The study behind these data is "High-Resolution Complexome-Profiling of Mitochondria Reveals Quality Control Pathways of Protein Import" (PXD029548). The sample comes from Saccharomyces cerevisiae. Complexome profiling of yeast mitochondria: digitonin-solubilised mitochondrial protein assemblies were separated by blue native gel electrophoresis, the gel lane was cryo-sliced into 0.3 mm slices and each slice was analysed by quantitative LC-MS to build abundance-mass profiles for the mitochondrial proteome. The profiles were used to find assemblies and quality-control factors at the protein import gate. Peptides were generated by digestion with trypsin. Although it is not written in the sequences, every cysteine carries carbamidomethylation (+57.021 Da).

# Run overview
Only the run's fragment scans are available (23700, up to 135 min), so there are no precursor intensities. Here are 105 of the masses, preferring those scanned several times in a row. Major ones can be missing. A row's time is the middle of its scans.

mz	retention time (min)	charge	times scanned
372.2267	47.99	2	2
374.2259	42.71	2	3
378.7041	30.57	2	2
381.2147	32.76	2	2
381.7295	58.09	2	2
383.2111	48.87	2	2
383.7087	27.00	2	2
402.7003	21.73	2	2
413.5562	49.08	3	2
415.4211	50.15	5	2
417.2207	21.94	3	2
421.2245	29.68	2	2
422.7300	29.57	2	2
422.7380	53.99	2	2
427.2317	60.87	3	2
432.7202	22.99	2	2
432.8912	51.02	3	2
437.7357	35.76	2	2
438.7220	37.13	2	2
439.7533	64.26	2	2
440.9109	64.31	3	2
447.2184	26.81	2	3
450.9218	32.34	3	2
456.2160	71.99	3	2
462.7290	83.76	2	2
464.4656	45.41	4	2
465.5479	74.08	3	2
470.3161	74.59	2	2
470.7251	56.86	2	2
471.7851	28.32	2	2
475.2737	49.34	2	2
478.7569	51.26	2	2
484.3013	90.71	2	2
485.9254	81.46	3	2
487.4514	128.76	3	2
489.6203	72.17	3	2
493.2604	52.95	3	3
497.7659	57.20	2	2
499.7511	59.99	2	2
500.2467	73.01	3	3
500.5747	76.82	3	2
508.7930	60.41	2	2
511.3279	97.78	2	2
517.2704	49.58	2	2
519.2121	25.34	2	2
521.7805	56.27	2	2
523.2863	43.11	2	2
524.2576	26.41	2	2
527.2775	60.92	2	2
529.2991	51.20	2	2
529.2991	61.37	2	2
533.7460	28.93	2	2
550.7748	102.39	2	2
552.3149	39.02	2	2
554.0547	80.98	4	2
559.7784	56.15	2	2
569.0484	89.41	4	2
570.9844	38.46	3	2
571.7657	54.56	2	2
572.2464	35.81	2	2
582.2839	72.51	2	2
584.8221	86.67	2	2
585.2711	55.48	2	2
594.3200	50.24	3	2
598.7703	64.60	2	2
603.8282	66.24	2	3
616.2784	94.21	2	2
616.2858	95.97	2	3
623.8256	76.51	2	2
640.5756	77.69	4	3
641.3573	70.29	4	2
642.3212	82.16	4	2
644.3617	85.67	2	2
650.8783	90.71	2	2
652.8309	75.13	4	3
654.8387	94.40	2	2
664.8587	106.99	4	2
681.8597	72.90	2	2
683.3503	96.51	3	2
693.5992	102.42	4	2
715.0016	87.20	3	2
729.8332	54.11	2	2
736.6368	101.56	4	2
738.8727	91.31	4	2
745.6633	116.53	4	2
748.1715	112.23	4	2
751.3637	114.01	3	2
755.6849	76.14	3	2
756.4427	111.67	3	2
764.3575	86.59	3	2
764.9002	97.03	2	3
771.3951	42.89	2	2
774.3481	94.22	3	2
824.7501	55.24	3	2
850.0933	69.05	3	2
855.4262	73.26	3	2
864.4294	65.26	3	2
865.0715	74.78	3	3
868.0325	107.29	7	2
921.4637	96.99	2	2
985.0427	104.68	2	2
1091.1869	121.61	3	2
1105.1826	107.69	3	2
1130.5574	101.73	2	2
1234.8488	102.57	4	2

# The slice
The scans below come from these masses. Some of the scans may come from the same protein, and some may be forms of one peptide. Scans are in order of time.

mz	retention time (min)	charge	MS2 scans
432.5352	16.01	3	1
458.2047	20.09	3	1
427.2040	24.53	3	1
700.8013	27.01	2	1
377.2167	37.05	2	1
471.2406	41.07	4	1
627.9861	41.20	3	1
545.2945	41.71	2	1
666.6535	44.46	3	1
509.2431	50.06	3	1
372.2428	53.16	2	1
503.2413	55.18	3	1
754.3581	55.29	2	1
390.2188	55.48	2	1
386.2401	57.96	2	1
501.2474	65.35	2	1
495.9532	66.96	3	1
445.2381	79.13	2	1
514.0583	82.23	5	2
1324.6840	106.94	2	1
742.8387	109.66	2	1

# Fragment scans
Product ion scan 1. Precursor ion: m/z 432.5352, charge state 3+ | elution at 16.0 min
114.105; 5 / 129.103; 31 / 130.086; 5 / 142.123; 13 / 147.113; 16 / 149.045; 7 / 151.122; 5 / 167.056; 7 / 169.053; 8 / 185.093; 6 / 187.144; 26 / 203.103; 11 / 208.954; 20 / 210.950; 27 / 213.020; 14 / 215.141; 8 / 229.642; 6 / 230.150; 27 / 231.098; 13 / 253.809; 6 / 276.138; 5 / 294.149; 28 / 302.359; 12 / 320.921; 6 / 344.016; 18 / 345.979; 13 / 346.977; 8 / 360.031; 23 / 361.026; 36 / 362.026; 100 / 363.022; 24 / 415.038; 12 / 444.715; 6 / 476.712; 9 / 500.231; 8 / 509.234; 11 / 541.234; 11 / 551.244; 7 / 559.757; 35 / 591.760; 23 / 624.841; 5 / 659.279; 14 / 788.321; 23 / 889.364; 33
What it could be: {"ITEADRSNDM[Oxidation]K": 0.99}
Marked peaks: 129.103 -> y1-H2O | 130.086 -> y1-NH3 | 147.113 -> y1 | 187.144 -> a2 | 215.141 -> b2 | 230.150 -> y2-CH4SO | 276.138 -> y2-H2O | 294.149 -> y2 | 444.715 -> y8-CH4SO++ | 476.712 -> y8++ | 509.234 -> y9-CH4SO++ | 541.234 -> y9++ | 559.757 -> y10-CH4SO++ | 591.760 -> y10++

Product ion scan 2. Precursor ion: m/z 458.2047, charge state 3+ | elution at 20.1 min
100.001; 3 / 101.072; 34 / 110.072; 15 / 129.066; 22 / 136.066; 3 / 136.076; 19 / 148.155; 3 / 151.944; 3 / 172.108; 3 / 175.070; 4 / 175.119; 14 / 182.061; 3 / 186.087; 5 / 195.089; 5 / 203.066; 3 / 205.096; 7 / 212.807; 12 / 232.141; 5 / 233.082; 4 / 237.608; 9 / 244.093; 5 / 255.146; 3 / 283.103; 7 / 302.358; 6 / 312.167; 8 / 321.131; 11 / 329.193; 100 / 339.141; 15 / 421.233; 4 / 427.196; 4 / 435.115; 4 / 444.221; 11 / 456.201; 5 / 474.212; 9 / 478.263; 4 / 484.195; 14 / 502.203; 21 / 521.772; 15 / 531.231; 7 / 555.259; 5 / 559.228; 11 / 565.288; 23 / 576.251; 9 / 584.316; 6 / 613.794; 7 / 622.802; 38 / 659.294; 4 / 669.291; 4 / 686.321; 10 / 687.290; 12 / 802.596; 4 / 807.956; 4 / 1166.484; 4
What it could be: {"HGGSYGQNQDPGR": 0.99}
Marked peaks: 101.072 -> immonium Q | 110.072 -> immonium H | 136.076 -> immonium Y | 175.119 -> y1 | 186.087 -> internal GQ | 195.089 -> b2 | 232.141 -> y2 | 244.093 -> internal QD | 312.167 -> y3-NH3 | 321.131 -> b4-H2O | 329.193 -> y3 | 339.141 -> b4 | 427.196 -> y4-NH3 | 444.221 -> y4 | 474.212 -> a5 | 484.195 -> b5-H2O | 502.203 -> b5 | 531.231 -> a6 | 555.259 -> y5-NH3 | 559.228 -> b6 | 659.294 -> a7 | 669.291 -> y6-NH3 | 686.321 -> y6 | 687.290 -> b7

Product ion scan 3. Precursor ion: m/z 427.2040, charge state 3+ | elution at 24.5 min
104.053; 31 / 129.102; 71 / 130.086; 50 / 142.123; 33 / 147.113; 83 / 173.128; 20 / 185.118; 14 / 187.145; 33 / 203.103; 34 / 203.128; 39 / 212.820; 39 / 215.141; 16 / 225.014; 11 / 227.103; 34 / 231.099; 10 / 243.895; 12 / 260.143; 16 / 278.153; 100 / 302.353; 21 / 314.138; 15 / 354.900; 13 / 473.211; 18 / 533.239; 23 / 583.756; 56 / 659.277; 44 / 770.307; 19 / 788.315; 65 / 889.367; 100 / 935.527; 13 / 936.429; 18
Relative to scan 1, the neutral mass is about 15.99 Da lighter. The peaks in common include that scan's b2 and y1. Moved by the same mass, divided by the ion's charge: scan 1's y2 to 278.153, y9++ to 533.239, y10++ to 583.756.
What it could be: {"ITEADRSNDMK": 0.99}
Marked peaks: 104.053 -> immonium M | 129.102 -> y1-H2O | 130.086 -> y1-NH3 | 147.113 -> y1 | 187.145 -> a2 | 215.141 -> b2 | 260.143 -> y2-H2O | 278.153 -> y2 | 473.211 -> internal DRSN | 533.239 -> y9++ | 583.756 -> y10++ | 936.429 -> y8

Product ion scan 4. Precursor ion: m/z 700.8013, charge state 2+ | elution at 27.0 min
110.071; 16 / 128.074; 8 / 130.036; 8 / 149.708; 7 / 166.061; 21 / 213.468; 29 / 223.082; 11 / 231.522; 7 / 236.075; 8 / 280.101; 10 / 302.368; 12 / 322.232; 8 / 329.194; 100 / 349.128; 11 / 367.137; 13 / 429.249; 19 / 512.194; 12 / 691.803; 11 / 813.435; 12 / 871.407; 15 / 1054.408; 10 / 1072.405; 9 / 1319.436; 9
Compared with scan 2, this peptide measures about 28.00 Da heavier. The peaks in common include that scan's y3. Shifted by that mass: that scan's b2 to 223.082, b4 to 367.137.
What it could be: {"[Formyl]-HGGSYGQNQDPGR": 0.90}
Marked peaks: 110.071 -> immonium H | 166.061 -> b1 | 223.082 -> b2 | 280.101 -> b3 | 329.194 -> y3 | 349.128 -> b4-H2O | 367.137 -> b4 | 512.194 -> b5-H2O | 691.803 -> precursor-H2O++ | 871.407 -> y8 | 1054.408 -> b10-H2O | 1072.405 -> b10

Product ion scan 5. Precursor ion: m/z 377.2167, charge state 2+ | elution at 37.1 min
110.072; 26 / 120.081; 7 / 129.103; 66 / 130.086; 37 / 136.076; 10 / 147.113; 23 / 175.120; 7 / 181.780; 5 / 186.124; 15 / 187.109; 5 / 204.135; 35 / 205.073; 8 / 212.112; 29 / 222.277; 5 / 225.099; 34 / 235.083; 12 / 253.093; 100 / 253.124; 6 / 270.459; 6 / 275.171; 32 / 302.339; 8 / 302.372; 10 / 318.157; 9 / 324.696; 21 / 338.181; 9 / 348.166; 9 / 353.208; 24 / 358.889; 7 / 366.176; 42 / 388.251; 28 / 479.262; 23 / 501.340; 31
What it could be: {"[Formyl]-SHILAGK": 0.90}
Marked peaks: 110.072 -> immonium H | 129.103 -> y1-H2O | 130.086 -> y1-NH3 | 147.113 -> y1 | 186.124 -> y2-H2O | 187.109 -> y2-NH3 | 204.135 -> y2 | 225.099 -> a2 | 235.083 -> b2-H2O | 253.093 -> b2 | 275.171 -> y3 | 338.181 -> a3 | 348.166 -> b3-H2O | 366.176 -> b3 | 388.251 -> y4 | 479.262 -> b4 | 501.340 -> y5

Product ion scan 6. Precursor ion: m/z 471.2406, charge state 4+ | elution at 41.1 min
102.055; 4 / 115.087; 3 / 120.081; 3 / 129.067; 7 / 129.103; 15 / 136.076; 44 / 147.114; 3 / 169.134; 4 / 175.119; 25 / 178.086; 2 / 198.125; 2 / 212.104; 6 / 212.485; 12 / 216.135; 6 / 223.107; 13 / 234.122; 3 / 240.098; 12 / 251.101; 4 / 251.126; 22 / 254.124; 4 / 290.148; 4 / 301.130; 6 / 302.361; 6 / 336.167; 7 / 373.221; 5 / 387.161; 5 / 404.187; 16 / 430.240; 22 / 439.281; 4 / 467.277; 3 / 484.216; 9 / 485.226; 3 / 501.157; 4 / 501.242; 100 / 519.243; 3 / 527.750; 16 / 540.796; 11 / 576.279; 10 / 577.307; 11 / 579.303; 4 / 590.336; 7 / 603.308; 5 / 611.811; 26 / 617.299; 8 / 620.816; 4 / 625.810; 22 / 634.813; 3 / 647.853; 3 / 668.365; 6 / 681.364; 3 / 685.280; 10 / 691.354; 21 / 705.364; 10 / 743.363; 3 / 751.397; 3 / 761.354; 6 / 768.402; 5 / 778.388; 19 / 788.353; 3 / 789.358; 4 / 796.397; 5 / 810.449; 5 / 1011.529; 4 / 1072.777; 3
What it could be: {"EQSKDDVNRPVIPNDR": 0.99}
Marked peaks: 102.055 -> a1 | 175.119 -> y1 | 198.125 -> internal SK-H2O | 212.104 -> internal PN | 216.135 -> internal SK | 240.098 -> b2-H2O | 251.126 -> y4++ | 290.148 -> y2 | 387.161 -> y3-NH3 | 404.187 -> y3 | 467.277 -> internal VNRP | 484.216 -> y4-NH3 | 501.242 -> y4 | 527.750 -> b9-H2O++ | 540.796 -> y9++ | 576.279 -> b10-H2O++ | 590.336 -> y10++ | 625.810 -> b11-H2O++ | 634.813 -> b11++ | 647.853 -> y11++ | 685.280 -> b6-H2O | 691.354 -> b12++ | 705.364 -> y12++ | 810.449 -> y7

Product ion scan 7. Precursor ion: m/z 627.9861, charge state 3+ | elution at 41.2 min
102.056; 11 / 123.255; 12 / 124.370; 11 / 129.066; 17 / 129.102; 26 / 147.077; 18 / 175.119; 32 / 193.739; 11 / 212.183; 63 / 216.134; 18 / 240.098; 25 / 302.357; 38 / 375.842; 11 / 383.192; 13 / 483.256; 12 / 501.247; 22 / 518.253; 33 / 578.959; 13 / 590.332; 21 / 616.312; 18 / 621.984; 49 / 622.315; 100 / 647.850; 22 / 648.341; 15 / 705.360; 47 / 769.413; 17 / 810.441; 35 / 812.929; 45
The same neutral mass as scan 6, in a different charge state and at about the same time. The peaks in common include that scan's y1, y4, y7, y10++, y11++ and y12++.
What it could be: {"EQSKDDVNRPVIPNDR": 0.99}
Marked peaks: 102.056 -> a1 | 175.119 -> y1 | 216.134 -> internal SK | 240.098 -> b2-H2O | 501.247 -> y4 | 590.332 -> y10++ | 621.984 -> precursor-H2O+++ | 622.315 -> precursor-NH3+++ | 647.850 -> y11++ | 705.360 -> y12++ | 769.413 -> y13++ | 810.441 -> y7 | 812.929 -> y14++

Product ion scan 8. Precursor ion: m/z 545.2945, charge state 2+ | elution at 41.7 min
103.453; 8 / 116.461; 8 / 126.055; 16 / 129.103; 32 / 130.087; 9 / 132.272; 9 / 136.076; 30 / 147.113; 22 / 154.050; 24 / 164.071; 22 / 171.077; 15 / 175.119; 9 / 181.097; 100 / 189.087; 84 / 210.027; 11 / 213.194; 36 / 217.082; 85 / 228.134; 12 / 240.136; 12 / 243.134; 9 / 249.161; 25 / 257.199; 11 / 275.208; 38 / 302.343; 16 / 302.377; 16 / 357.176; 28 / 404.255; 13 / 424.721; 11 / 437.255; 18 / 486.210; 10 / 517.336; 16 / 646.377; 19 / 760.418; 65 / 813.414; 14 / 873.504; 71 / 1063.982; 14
What it could be: {"SELNELEKK": 0.99}
Marked peaks: 129.103 -> y1-H2O | 130.087 -> y1-NH3 | 147.113 -> y1 | 189.087 -> a2 | 217.082 -> b2 | 228.134 -> internal LN | 243.134 -> internal EL | 257.199 -> y2-H2O | 275.208 -> y2 | 357.176 -> internal ELN | 404.255 -> y3 | 437.255 -> y7++ | 517.336 -> y4 | 646.377 -> y5 | 760.418 -> y6 | 873.504 -> y7

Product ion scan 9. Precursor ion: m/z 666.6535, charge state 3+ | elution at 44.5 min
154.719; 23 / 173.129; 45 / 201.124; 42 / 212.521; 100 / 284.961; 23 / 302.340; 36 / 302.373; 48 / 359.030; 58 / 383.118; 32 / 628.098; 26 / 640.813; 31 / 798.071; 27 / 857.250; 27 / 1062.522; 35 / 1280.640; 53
What it could be: {"LSDDSTVAFSNNQKEQSK": 0.60, "something unlisted": 0.40}
Marked peaks: 173.129 -> a2 | 201.124 -> b2 | 640.813 -> y11++ | 1062.522 -> y9 | 1280.640 -> y11

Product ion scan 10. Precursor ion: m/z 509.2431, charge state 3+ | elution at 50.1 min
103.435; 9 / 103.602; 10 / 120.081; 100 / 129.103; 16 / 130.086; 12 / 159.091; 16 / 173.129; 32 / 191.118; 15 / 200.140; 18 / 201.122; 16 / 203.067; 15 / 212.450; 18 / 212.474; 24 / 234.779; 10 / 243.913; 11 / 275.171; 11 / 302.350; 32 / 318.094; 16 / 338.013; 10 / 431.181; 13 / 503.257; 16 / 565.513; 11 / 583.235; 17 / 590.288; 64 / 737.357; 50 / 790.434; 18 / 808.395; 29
What it could be: {"LSDDSTVAFSNNQK": 0.99}
Marked peaks: 120.081 -> immonium F | 129.103 -> y1-H2O | 130.086 -> y1-NH3 | 173.129 -> a2 | 201.122 -> b2 | 203.067 -> internal SD | 275.171 -> y2 | 318.094 -> internal SDD | 431.181 -> b4 | 503.257 -> y4 | 590.288 -> y5 | 737.357 -> y6 | 808.395 -> y7

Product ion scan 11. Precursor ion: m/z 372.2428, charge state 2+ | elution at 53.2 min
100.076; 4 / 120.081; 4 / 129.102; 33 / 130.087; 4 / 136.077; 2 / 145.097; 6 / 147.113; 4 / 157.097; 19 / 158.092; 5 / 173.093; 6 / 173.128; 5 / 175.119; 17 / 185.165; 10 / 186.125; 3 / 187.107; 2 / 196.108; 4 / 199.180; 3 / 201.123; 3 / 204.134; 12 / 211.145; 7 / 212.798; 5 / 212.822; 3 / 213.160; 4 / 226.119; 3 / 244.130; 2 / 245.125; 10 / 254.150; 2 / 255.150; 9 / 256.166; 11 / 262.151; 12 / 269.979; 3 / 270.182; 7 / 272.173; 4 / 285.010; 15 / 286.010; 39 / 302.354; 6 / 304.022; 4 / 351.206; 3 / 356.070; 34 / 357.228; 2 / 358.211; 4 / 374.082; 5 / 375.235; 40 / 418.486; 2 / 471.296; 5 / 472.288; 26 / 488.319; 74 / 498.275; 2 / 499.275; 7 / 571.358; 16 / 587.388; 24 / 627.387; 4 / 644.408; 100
What it could be: {"VGVLLSR": 0.99}
Marked peaks: 129.102 -> a2 | 157.097 -> b2 | 158.092 -> y1-NH3 | 173.128 -> internal LS-CO | 175.119 -> y1 | 185.165 -> internal VL-CO | 201.123 -> internal LS | 213.160 -> internal VL | 245.125 -> y2-NH3 | 256.166 -> b3 | 262.151 -> y2 | 270.182 -> internal GVL | 357.228 -> y3-H2O | 358.211 -> y3-NH3 | 375.235 -> y3 | 471.296 -> y4-NH3 | 488.319 -> y4 | 587.388 -> y5 | 627.387 -> y6-NH3 | 644.408 -> y6

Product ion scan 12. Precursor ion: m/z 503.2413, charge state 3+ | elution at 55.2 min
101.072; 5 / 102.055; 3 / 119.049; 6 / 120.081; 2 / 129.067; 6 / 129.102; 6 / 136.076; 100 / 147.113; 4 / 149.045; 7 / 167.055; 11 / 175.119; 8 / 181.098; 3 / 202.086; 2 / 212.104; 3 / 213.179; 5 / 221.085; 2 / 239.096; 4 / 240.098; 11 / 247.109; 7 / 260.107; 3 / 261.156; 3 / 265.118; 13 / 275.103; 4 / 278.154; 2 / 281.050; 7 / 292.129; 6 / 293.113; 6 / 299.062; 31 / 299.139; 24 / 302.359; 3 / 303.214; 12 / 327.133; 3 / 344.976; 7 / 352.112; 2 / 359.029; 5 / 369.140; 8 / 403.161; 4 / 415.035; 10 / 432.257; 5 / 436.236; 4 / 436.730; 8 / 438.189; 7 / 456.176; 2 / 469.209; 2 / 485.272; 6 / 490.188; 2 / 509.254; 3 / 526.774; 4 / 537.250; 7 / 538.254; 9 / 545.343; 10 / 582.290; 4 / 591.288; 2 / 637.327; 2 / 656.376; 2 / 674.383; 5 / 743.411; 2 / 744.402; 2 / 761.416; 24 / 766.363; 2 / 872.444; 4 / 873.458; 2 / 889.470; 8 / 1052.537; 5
What it could be: {"YYEYQSELEKR": 0.99}
Marked peaks: 101.072 -> immonium Q | 102.055 -> immonium E | 136.076 -> immonium Y | 175.119 -> y1 | 265.118 -> internal YE-CO | 275.103 -> internal YE-H2O | 292.129 -> internal YQ | 293.113 -> internal YE | 299.139 -> a2 | 303.214 -> y2 | 327.133 -> b2 | 432.257 -> y3 | 436.236 -> y7-H2O++ | 436.730 -> y7-NH3++ | 456.176 -> b3 | 526.774 -> y8++ | 545.343 -> y4 | 582.290 -> y9-H2O++ | 591.288 -> y9++ | 656.376 -> y5-H2O | 674.383 -> y5 | 743.411 -> y6-H2O | 761.416 -> y6 | 872.444 -> y7-NH3 | 889.470 -> y7 | 1052.537 -> y8

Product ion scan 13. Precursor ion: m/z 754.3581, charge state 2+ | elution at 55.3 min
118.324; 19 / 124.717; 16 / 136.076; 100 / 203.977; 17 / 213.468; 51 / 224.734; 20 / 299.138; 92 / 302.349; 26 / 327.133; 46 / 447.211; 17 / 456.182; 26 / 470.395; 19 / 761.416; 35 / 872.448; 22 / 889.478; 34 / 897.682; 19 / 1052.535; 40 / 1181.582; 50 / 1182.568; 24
The same neutral mass as scan 12, at another charge and at about the same time. Shared peaks include scan 12's b2, b3, y6, y7 and y8.
What it could be: {"YYEYQSELEKR": 0.90}
Marked peaks: 136.076 -> immonium Y | 299.138 -> a2 | 327.133 -> b2 | 456.182 -> b3 | 761.416 -> y6 | 872.448 -> y7-NH3 | 889.478 -> y7 | 1052.535 -> y8 | 1181.582 -> y9

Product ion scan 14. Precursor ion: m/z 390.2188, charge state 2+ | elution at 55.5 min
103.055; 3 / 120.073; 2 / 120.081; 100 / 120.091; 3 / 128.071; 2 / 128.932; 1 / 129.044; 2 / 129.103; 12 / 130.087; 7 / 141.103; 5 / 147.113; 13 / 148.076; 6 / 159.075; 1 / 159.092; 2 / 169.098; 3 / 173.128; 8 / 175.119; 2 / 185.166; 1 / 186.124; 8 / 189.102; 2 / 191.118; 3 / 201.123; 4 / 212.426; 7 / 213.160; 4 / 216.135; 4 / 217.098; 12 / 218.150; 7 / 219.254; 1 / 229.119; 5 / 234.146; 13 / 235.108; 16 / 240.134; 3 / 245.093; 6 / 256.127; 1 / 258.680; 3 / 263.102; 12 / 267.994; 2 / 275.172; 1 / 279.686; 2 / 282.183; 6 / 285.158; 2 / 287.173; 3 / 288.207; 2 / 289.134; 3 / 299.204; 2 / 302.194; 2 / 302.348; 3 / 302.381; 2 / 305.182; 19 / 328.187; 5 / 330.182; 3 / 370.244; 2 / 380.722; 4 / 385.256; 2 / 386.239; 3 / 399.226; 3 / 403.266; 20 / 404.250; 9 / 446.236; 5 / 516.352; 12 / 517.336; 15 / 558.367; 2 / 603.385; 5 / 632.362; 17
What it could be: {"FDLVASK": 0.99}
Marked peaks: 120.081 -> immonium F | 129.103 -> y1-H2O | 130.087 -> y1-NH3 | 147.113 -> y1 | 159.075 -> internal AS | 185.166 -> internal LV-CO | 201.123 -> internal DL-CO | 213.160 -> internal LV | 216.135 -> y2-H2O | 229.119 -> internal DL | 234.146 -> y2 | 235.108 -> a2 | 245.093 -> b2-H2O | 263.102 -> b2 | 287.173 -> y3-H2O | 305.182 -> y3 | 328.187 -> internal DLV | 386.239 -> y4-H2O | 399.226 -> internal DLVA | 404.250 -> y4 | 517.336 -> y5 | 632.362 -> y6

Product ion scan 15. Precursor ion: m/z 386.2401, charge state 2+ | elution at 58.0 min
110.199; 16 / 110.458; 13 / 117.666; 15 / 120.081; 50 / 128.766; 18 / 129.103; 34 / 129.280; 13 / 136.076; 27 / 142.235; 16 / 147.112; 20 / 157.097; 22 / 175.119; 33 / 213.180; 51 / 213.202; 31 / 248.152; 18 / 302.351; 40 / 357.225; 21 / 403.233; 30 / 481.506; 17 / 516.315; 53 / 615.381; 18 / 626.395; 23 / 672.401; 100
Relative to scan 11, this peptide measures about 27.99 Da heavier. Shared peaks include that scan's b2 and y1. Moved by the same mass: scan 11's y3 to 403.233, y4 to 516.315, y5 to 615.381, y6 to 672.401.
What it could be: {"VGVLLS[Formyl]R": 0.85, "something unlisted": 0.15}
Marked peaks: 129.103 -> a2 | 157.097 -> b2 | 175.119 -> y1 | 403.233 -> y3 | 516.315 -> y4 | 615.381 -> y5 | 672.401 -> y6

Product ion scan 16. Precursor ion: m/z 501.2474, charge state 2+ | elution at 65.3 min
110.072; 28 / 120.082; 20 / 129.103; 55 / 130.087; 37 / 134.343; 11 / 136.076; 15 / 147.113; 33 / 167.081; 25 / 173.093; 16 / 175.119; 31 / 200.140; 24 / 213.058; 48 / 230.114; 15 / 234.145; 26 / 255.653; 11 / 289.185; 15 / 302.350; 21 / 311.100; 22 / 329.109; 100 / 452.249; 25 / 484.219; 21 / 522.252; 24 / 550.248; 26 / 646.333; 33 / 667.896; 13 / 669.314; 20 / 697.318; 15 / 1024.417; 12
What it could be: {"[Gln->pyro-Glu]-QMLGHFASK": 0.99}
Marked peaks: 110.072 -> immonium H | 120.082 -> immonium F | 129.103 -> y1-H2O | 130.087 -> y1-NH3 | 147.113 -> y1 | 234.145 -> y2 | 452.249 -> y4 | 522.252 -> a5 | 550.248 -> b5 | 646.333 -> y6 | 697.318 -> b6

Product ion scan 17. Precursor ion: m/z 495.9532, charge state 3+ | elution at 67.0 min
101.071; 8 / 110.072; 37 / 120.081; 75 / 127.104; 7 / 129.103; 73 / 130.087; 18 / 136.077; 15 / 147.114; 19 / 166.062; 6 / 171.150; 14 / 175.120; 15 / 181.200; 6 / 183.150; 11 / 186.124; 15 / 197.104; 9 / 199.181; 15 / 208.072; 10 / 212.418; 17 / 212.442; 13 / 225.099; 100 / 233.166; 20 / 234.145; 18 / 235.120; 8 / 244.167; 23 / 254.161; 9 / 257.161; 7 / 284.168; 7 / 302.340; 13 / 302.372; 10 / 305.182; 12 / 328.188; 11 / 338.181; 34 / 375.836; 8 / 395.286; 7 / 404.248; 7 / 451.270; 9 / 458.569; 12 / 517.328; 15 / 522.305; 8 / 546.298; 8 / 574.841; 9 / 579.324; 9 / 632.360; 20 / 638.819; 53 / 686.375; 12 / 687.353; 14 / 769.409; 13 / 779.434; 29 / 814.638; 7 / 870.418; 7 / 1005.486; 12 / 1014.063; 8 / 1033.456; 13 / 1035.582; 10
Relative to scan 14, this peptide measures about 706.41 Da heavier. The peaks in common include scan 14's y1, y2, y3, y4, y5 and y6.
What it could be: {"SHILAGKFDLVASK": 0.99}
Marked peaks: 110.072 -> immonium H | 120.081 -> immonium F | 129.103 -> y1-H2O | 130.087 -> y1-NH3 | 147.114 -> y1 | 186.124 -> internal GK | 197.104 -> a2 | 225.099 -> b2 | 234.145 -> y2 | 257.161 -> internal AGK | 305.182 -> y3 | 328.188 -> internal DLV | 338.181 -> b3 | 404.248 -> y4 | 451.270 -> b4 | 517.328 -> y5 | 522.305 -> b5 | 574.841 -> y11++ | 579.324 -> b6 | 632.360 -> y6 | 779.434 -> y7 | 1035.582 -> y10

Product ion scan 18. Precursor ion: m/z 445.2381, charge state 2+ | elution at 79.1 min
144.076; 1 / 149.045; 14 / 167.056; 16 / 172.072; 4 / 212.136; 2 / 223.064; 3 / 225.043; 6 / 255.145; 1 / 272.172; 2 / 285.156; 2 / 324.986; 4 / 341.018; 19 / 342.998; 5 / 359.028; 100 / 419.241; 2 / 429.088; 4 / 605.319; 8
What it could be: {"NGIWFPR": 0.90}
Marked peaks: 144.076 -> a2 | 172.072 -> b2 | 255.145 -> y2-NH3 | 272.172 -> y2 | 285.156 -> b3 | 419.241 -> y3 | 605.319 -> y4

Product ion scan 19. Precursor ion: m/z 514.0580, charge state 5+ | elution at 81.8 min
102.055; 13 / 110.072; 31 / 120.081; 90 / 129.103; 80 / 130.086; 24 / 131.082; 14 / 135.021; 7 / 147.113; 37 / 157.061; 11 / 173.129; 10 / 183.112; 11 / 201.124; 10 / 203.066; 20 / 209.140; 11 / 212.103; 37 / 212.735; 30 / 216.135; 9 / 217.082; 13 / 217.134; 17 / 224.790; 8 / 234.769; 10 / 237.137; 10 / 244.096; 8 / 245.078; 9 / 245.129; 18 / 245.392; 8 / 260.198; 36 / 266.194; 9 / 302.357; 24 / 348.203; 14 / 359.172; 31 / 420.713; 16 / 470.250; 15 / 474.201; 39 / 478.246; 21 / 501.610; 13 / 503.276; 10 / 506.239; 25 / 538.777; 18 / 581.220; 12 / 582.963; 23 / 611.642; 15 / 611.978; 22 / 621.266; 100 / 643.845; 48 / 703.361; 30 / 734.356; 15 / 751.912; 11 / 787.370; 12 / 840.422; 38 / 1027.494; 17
What it could be: {"FPNFDLSDESKPLHVHAENELK": 0.98}
Marked peaks: 102.055 -> immonium E | 110.072 -> immonium H | 120.081 -> immonium F | 129.103 -> y1-H2O | 130.086 -> y1-NH3 | 147.113 -> y1 | 173.129 -> internal LS-CO | 183.112 -> internal LS-H2O | 201.124 -> internal LS | 203.066 -> internal SD | 212.103 -> internal PN | 216.135 -> internal SK | 217.082 -> internal ES | 217.134 -> a2 | 245.078 -> internal DE | 245.129 -> b2 | 260.198 -> y2 | 348.203 -> internal PLH | 359.172 -> b3 | 420.713 -> y7++ | 470.250 -> y8++ | 474.201 -> internal PNFD | 478.246 -> a4 | 503.276 -> y4 | 506.239 -> b4 | 538.777 -> y9++ | 611.642 -> y16+++ | 611.978 -> y16+++ isotope | 621.266 -> b5 | 643.845 -> y11++ | 703.361 -> y6 | 734.356 -> b6 | 840.422 -> y7

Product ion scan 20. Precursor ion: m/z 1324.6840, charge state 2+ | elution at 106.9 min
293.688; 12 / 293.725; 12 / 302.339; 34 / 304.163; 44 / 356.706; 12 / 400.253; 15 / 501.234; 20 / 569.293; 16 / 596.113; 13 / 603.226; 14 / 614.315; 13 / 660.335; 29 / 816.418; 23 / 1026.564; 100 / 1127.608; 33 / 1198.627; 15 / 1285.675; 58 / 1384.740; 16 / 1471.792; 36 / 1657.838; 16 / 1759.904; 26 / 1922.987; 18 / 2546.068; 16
What it could be: {"LLSGDQIYTWSVSATPIGVLQDER": 0.90}
Marked peaks: 304.163 -> y2 | 614.315 -> b6 | 660.335 -> y5 | 816.418 -> y7 | 1026.564 -> y9 | 1127.608 -> y10 | 1198.627 -> y11 | 1285.675 -> y12 | 1384.740 -> y13 | 1471.792 -> y14 | 1657.838 -> y15

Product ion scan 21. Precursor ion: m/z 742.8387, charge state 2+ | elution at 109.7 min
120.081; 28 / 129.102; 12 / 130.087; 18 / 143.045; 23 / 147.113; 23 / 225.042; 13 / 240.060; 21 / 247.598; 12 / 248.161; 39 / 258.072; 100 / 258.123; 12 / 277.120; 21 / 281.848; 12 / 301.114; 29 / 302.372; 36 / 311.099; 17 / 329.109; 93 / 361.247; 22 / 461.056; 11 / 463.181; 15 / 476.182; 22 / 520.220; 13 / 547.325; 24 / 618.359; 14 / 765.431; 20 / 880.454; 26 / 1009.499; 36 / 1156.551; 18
What it could be: {"[Formyl]-NDAFEDFAWLTK": 0.85, "something unlisted": 0.15}
Marked peaks: 120.081 -> immonium F | 129.102 -> y1-H2O | 130.087 -> y1-NH3 | 143.045 -> b1 | 147.113 -> y1 | 240.060 -> b2-H2O | 248.161 -> y2 | 258.072 -> b2 | 258.123 -> internal AW | 277.120 -> internal FE | 301.114 -> a3 | 311.099 -> b3-H2O | 329.109 -> b3 | 361.247 -> y3 | 463.181 -> internal DAFE | 476.182 -> b4 | 520.220 -> internal DFAW | 547.325 -> y4 | 618.359 -> y5 | 765.431 -> y6 | 880.454 -> y7 | 1009.499 -> y8

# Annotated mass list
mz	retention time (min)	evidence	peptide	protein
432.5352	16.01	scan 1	ITEADRSNDM[Oxidation]K	MRPL17
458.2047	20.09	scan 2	HGGSYGQNQDPGR	MRPL9
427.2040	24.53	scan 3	ITEADRSNDMK	MRPL17
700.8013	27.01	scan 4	[Formyl]-HGGSYGQNQDPGR	MRPL9
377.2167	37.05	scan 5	[Formyl]-SHILAGK	MRPL17
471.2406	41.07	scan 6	EQSKDDVNRPVIPNDR	MRPL17
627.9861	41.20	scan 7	EQSKDDVNRPVIPNDR	MRPL17
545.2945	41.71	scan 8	SELNELEKK	MRPL17
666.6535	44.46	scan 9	LSDDSTVAFSNNQKEQSK (uncertain)	MRPL17, if the peptide is right
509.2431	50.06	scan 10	LSDDSTVAFSNNQK	MRPL17
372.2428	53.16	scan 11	VGVLLSR	MRPL17 (or a close relative)
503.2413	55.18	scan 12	YYEYQSELEKR	MRPL17
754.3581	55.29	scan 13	YYEYQSELEKR	MRPL17
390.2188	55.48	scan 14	FDLVASK	MRPL17
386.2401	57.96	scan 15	VGVLLS[Formyl]R	MRPL17 (or a close relative)
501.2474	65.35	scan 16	[Gln->pyro-Glu]-QMLGHFASK	MRPL9
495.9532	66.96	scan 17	SHILAGKFDLVASK	MRPL17
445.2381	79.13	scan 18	NGIWFPR	MRPL17
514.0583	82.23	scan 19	FPNFDLSDESKPLHVHAENELK	MRPL17
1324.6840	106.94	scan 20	LLSGDQIYTWSVSATPIGVLQDER	MRPL17
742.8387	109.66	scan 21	[Formyl]-NDAFEDFAWLTK	MRPL17

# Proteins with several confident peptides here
- Scans 1, 3, 5, 6, 7, 8, 10, 11, 12, 13, 14, 15, 17, 18, 19, 20 and 21: 13 peptides of Large ribosomal subunit protein mL46 (MRPL17, P36528). These scans cover residues 27-33, 39-58, 91-97, 116-156, 179-224 and 234-259 of its 281 residues. 1 of the peptides could also come from a close relative. Scan 9 may belong here too.
- Scans 2, 4 and 16: 2 peptides of Large ribosomal subunit protein uL3m (MRPL9, P31334). These scans cover residues 121-129 and 201-213 of its 269 residues.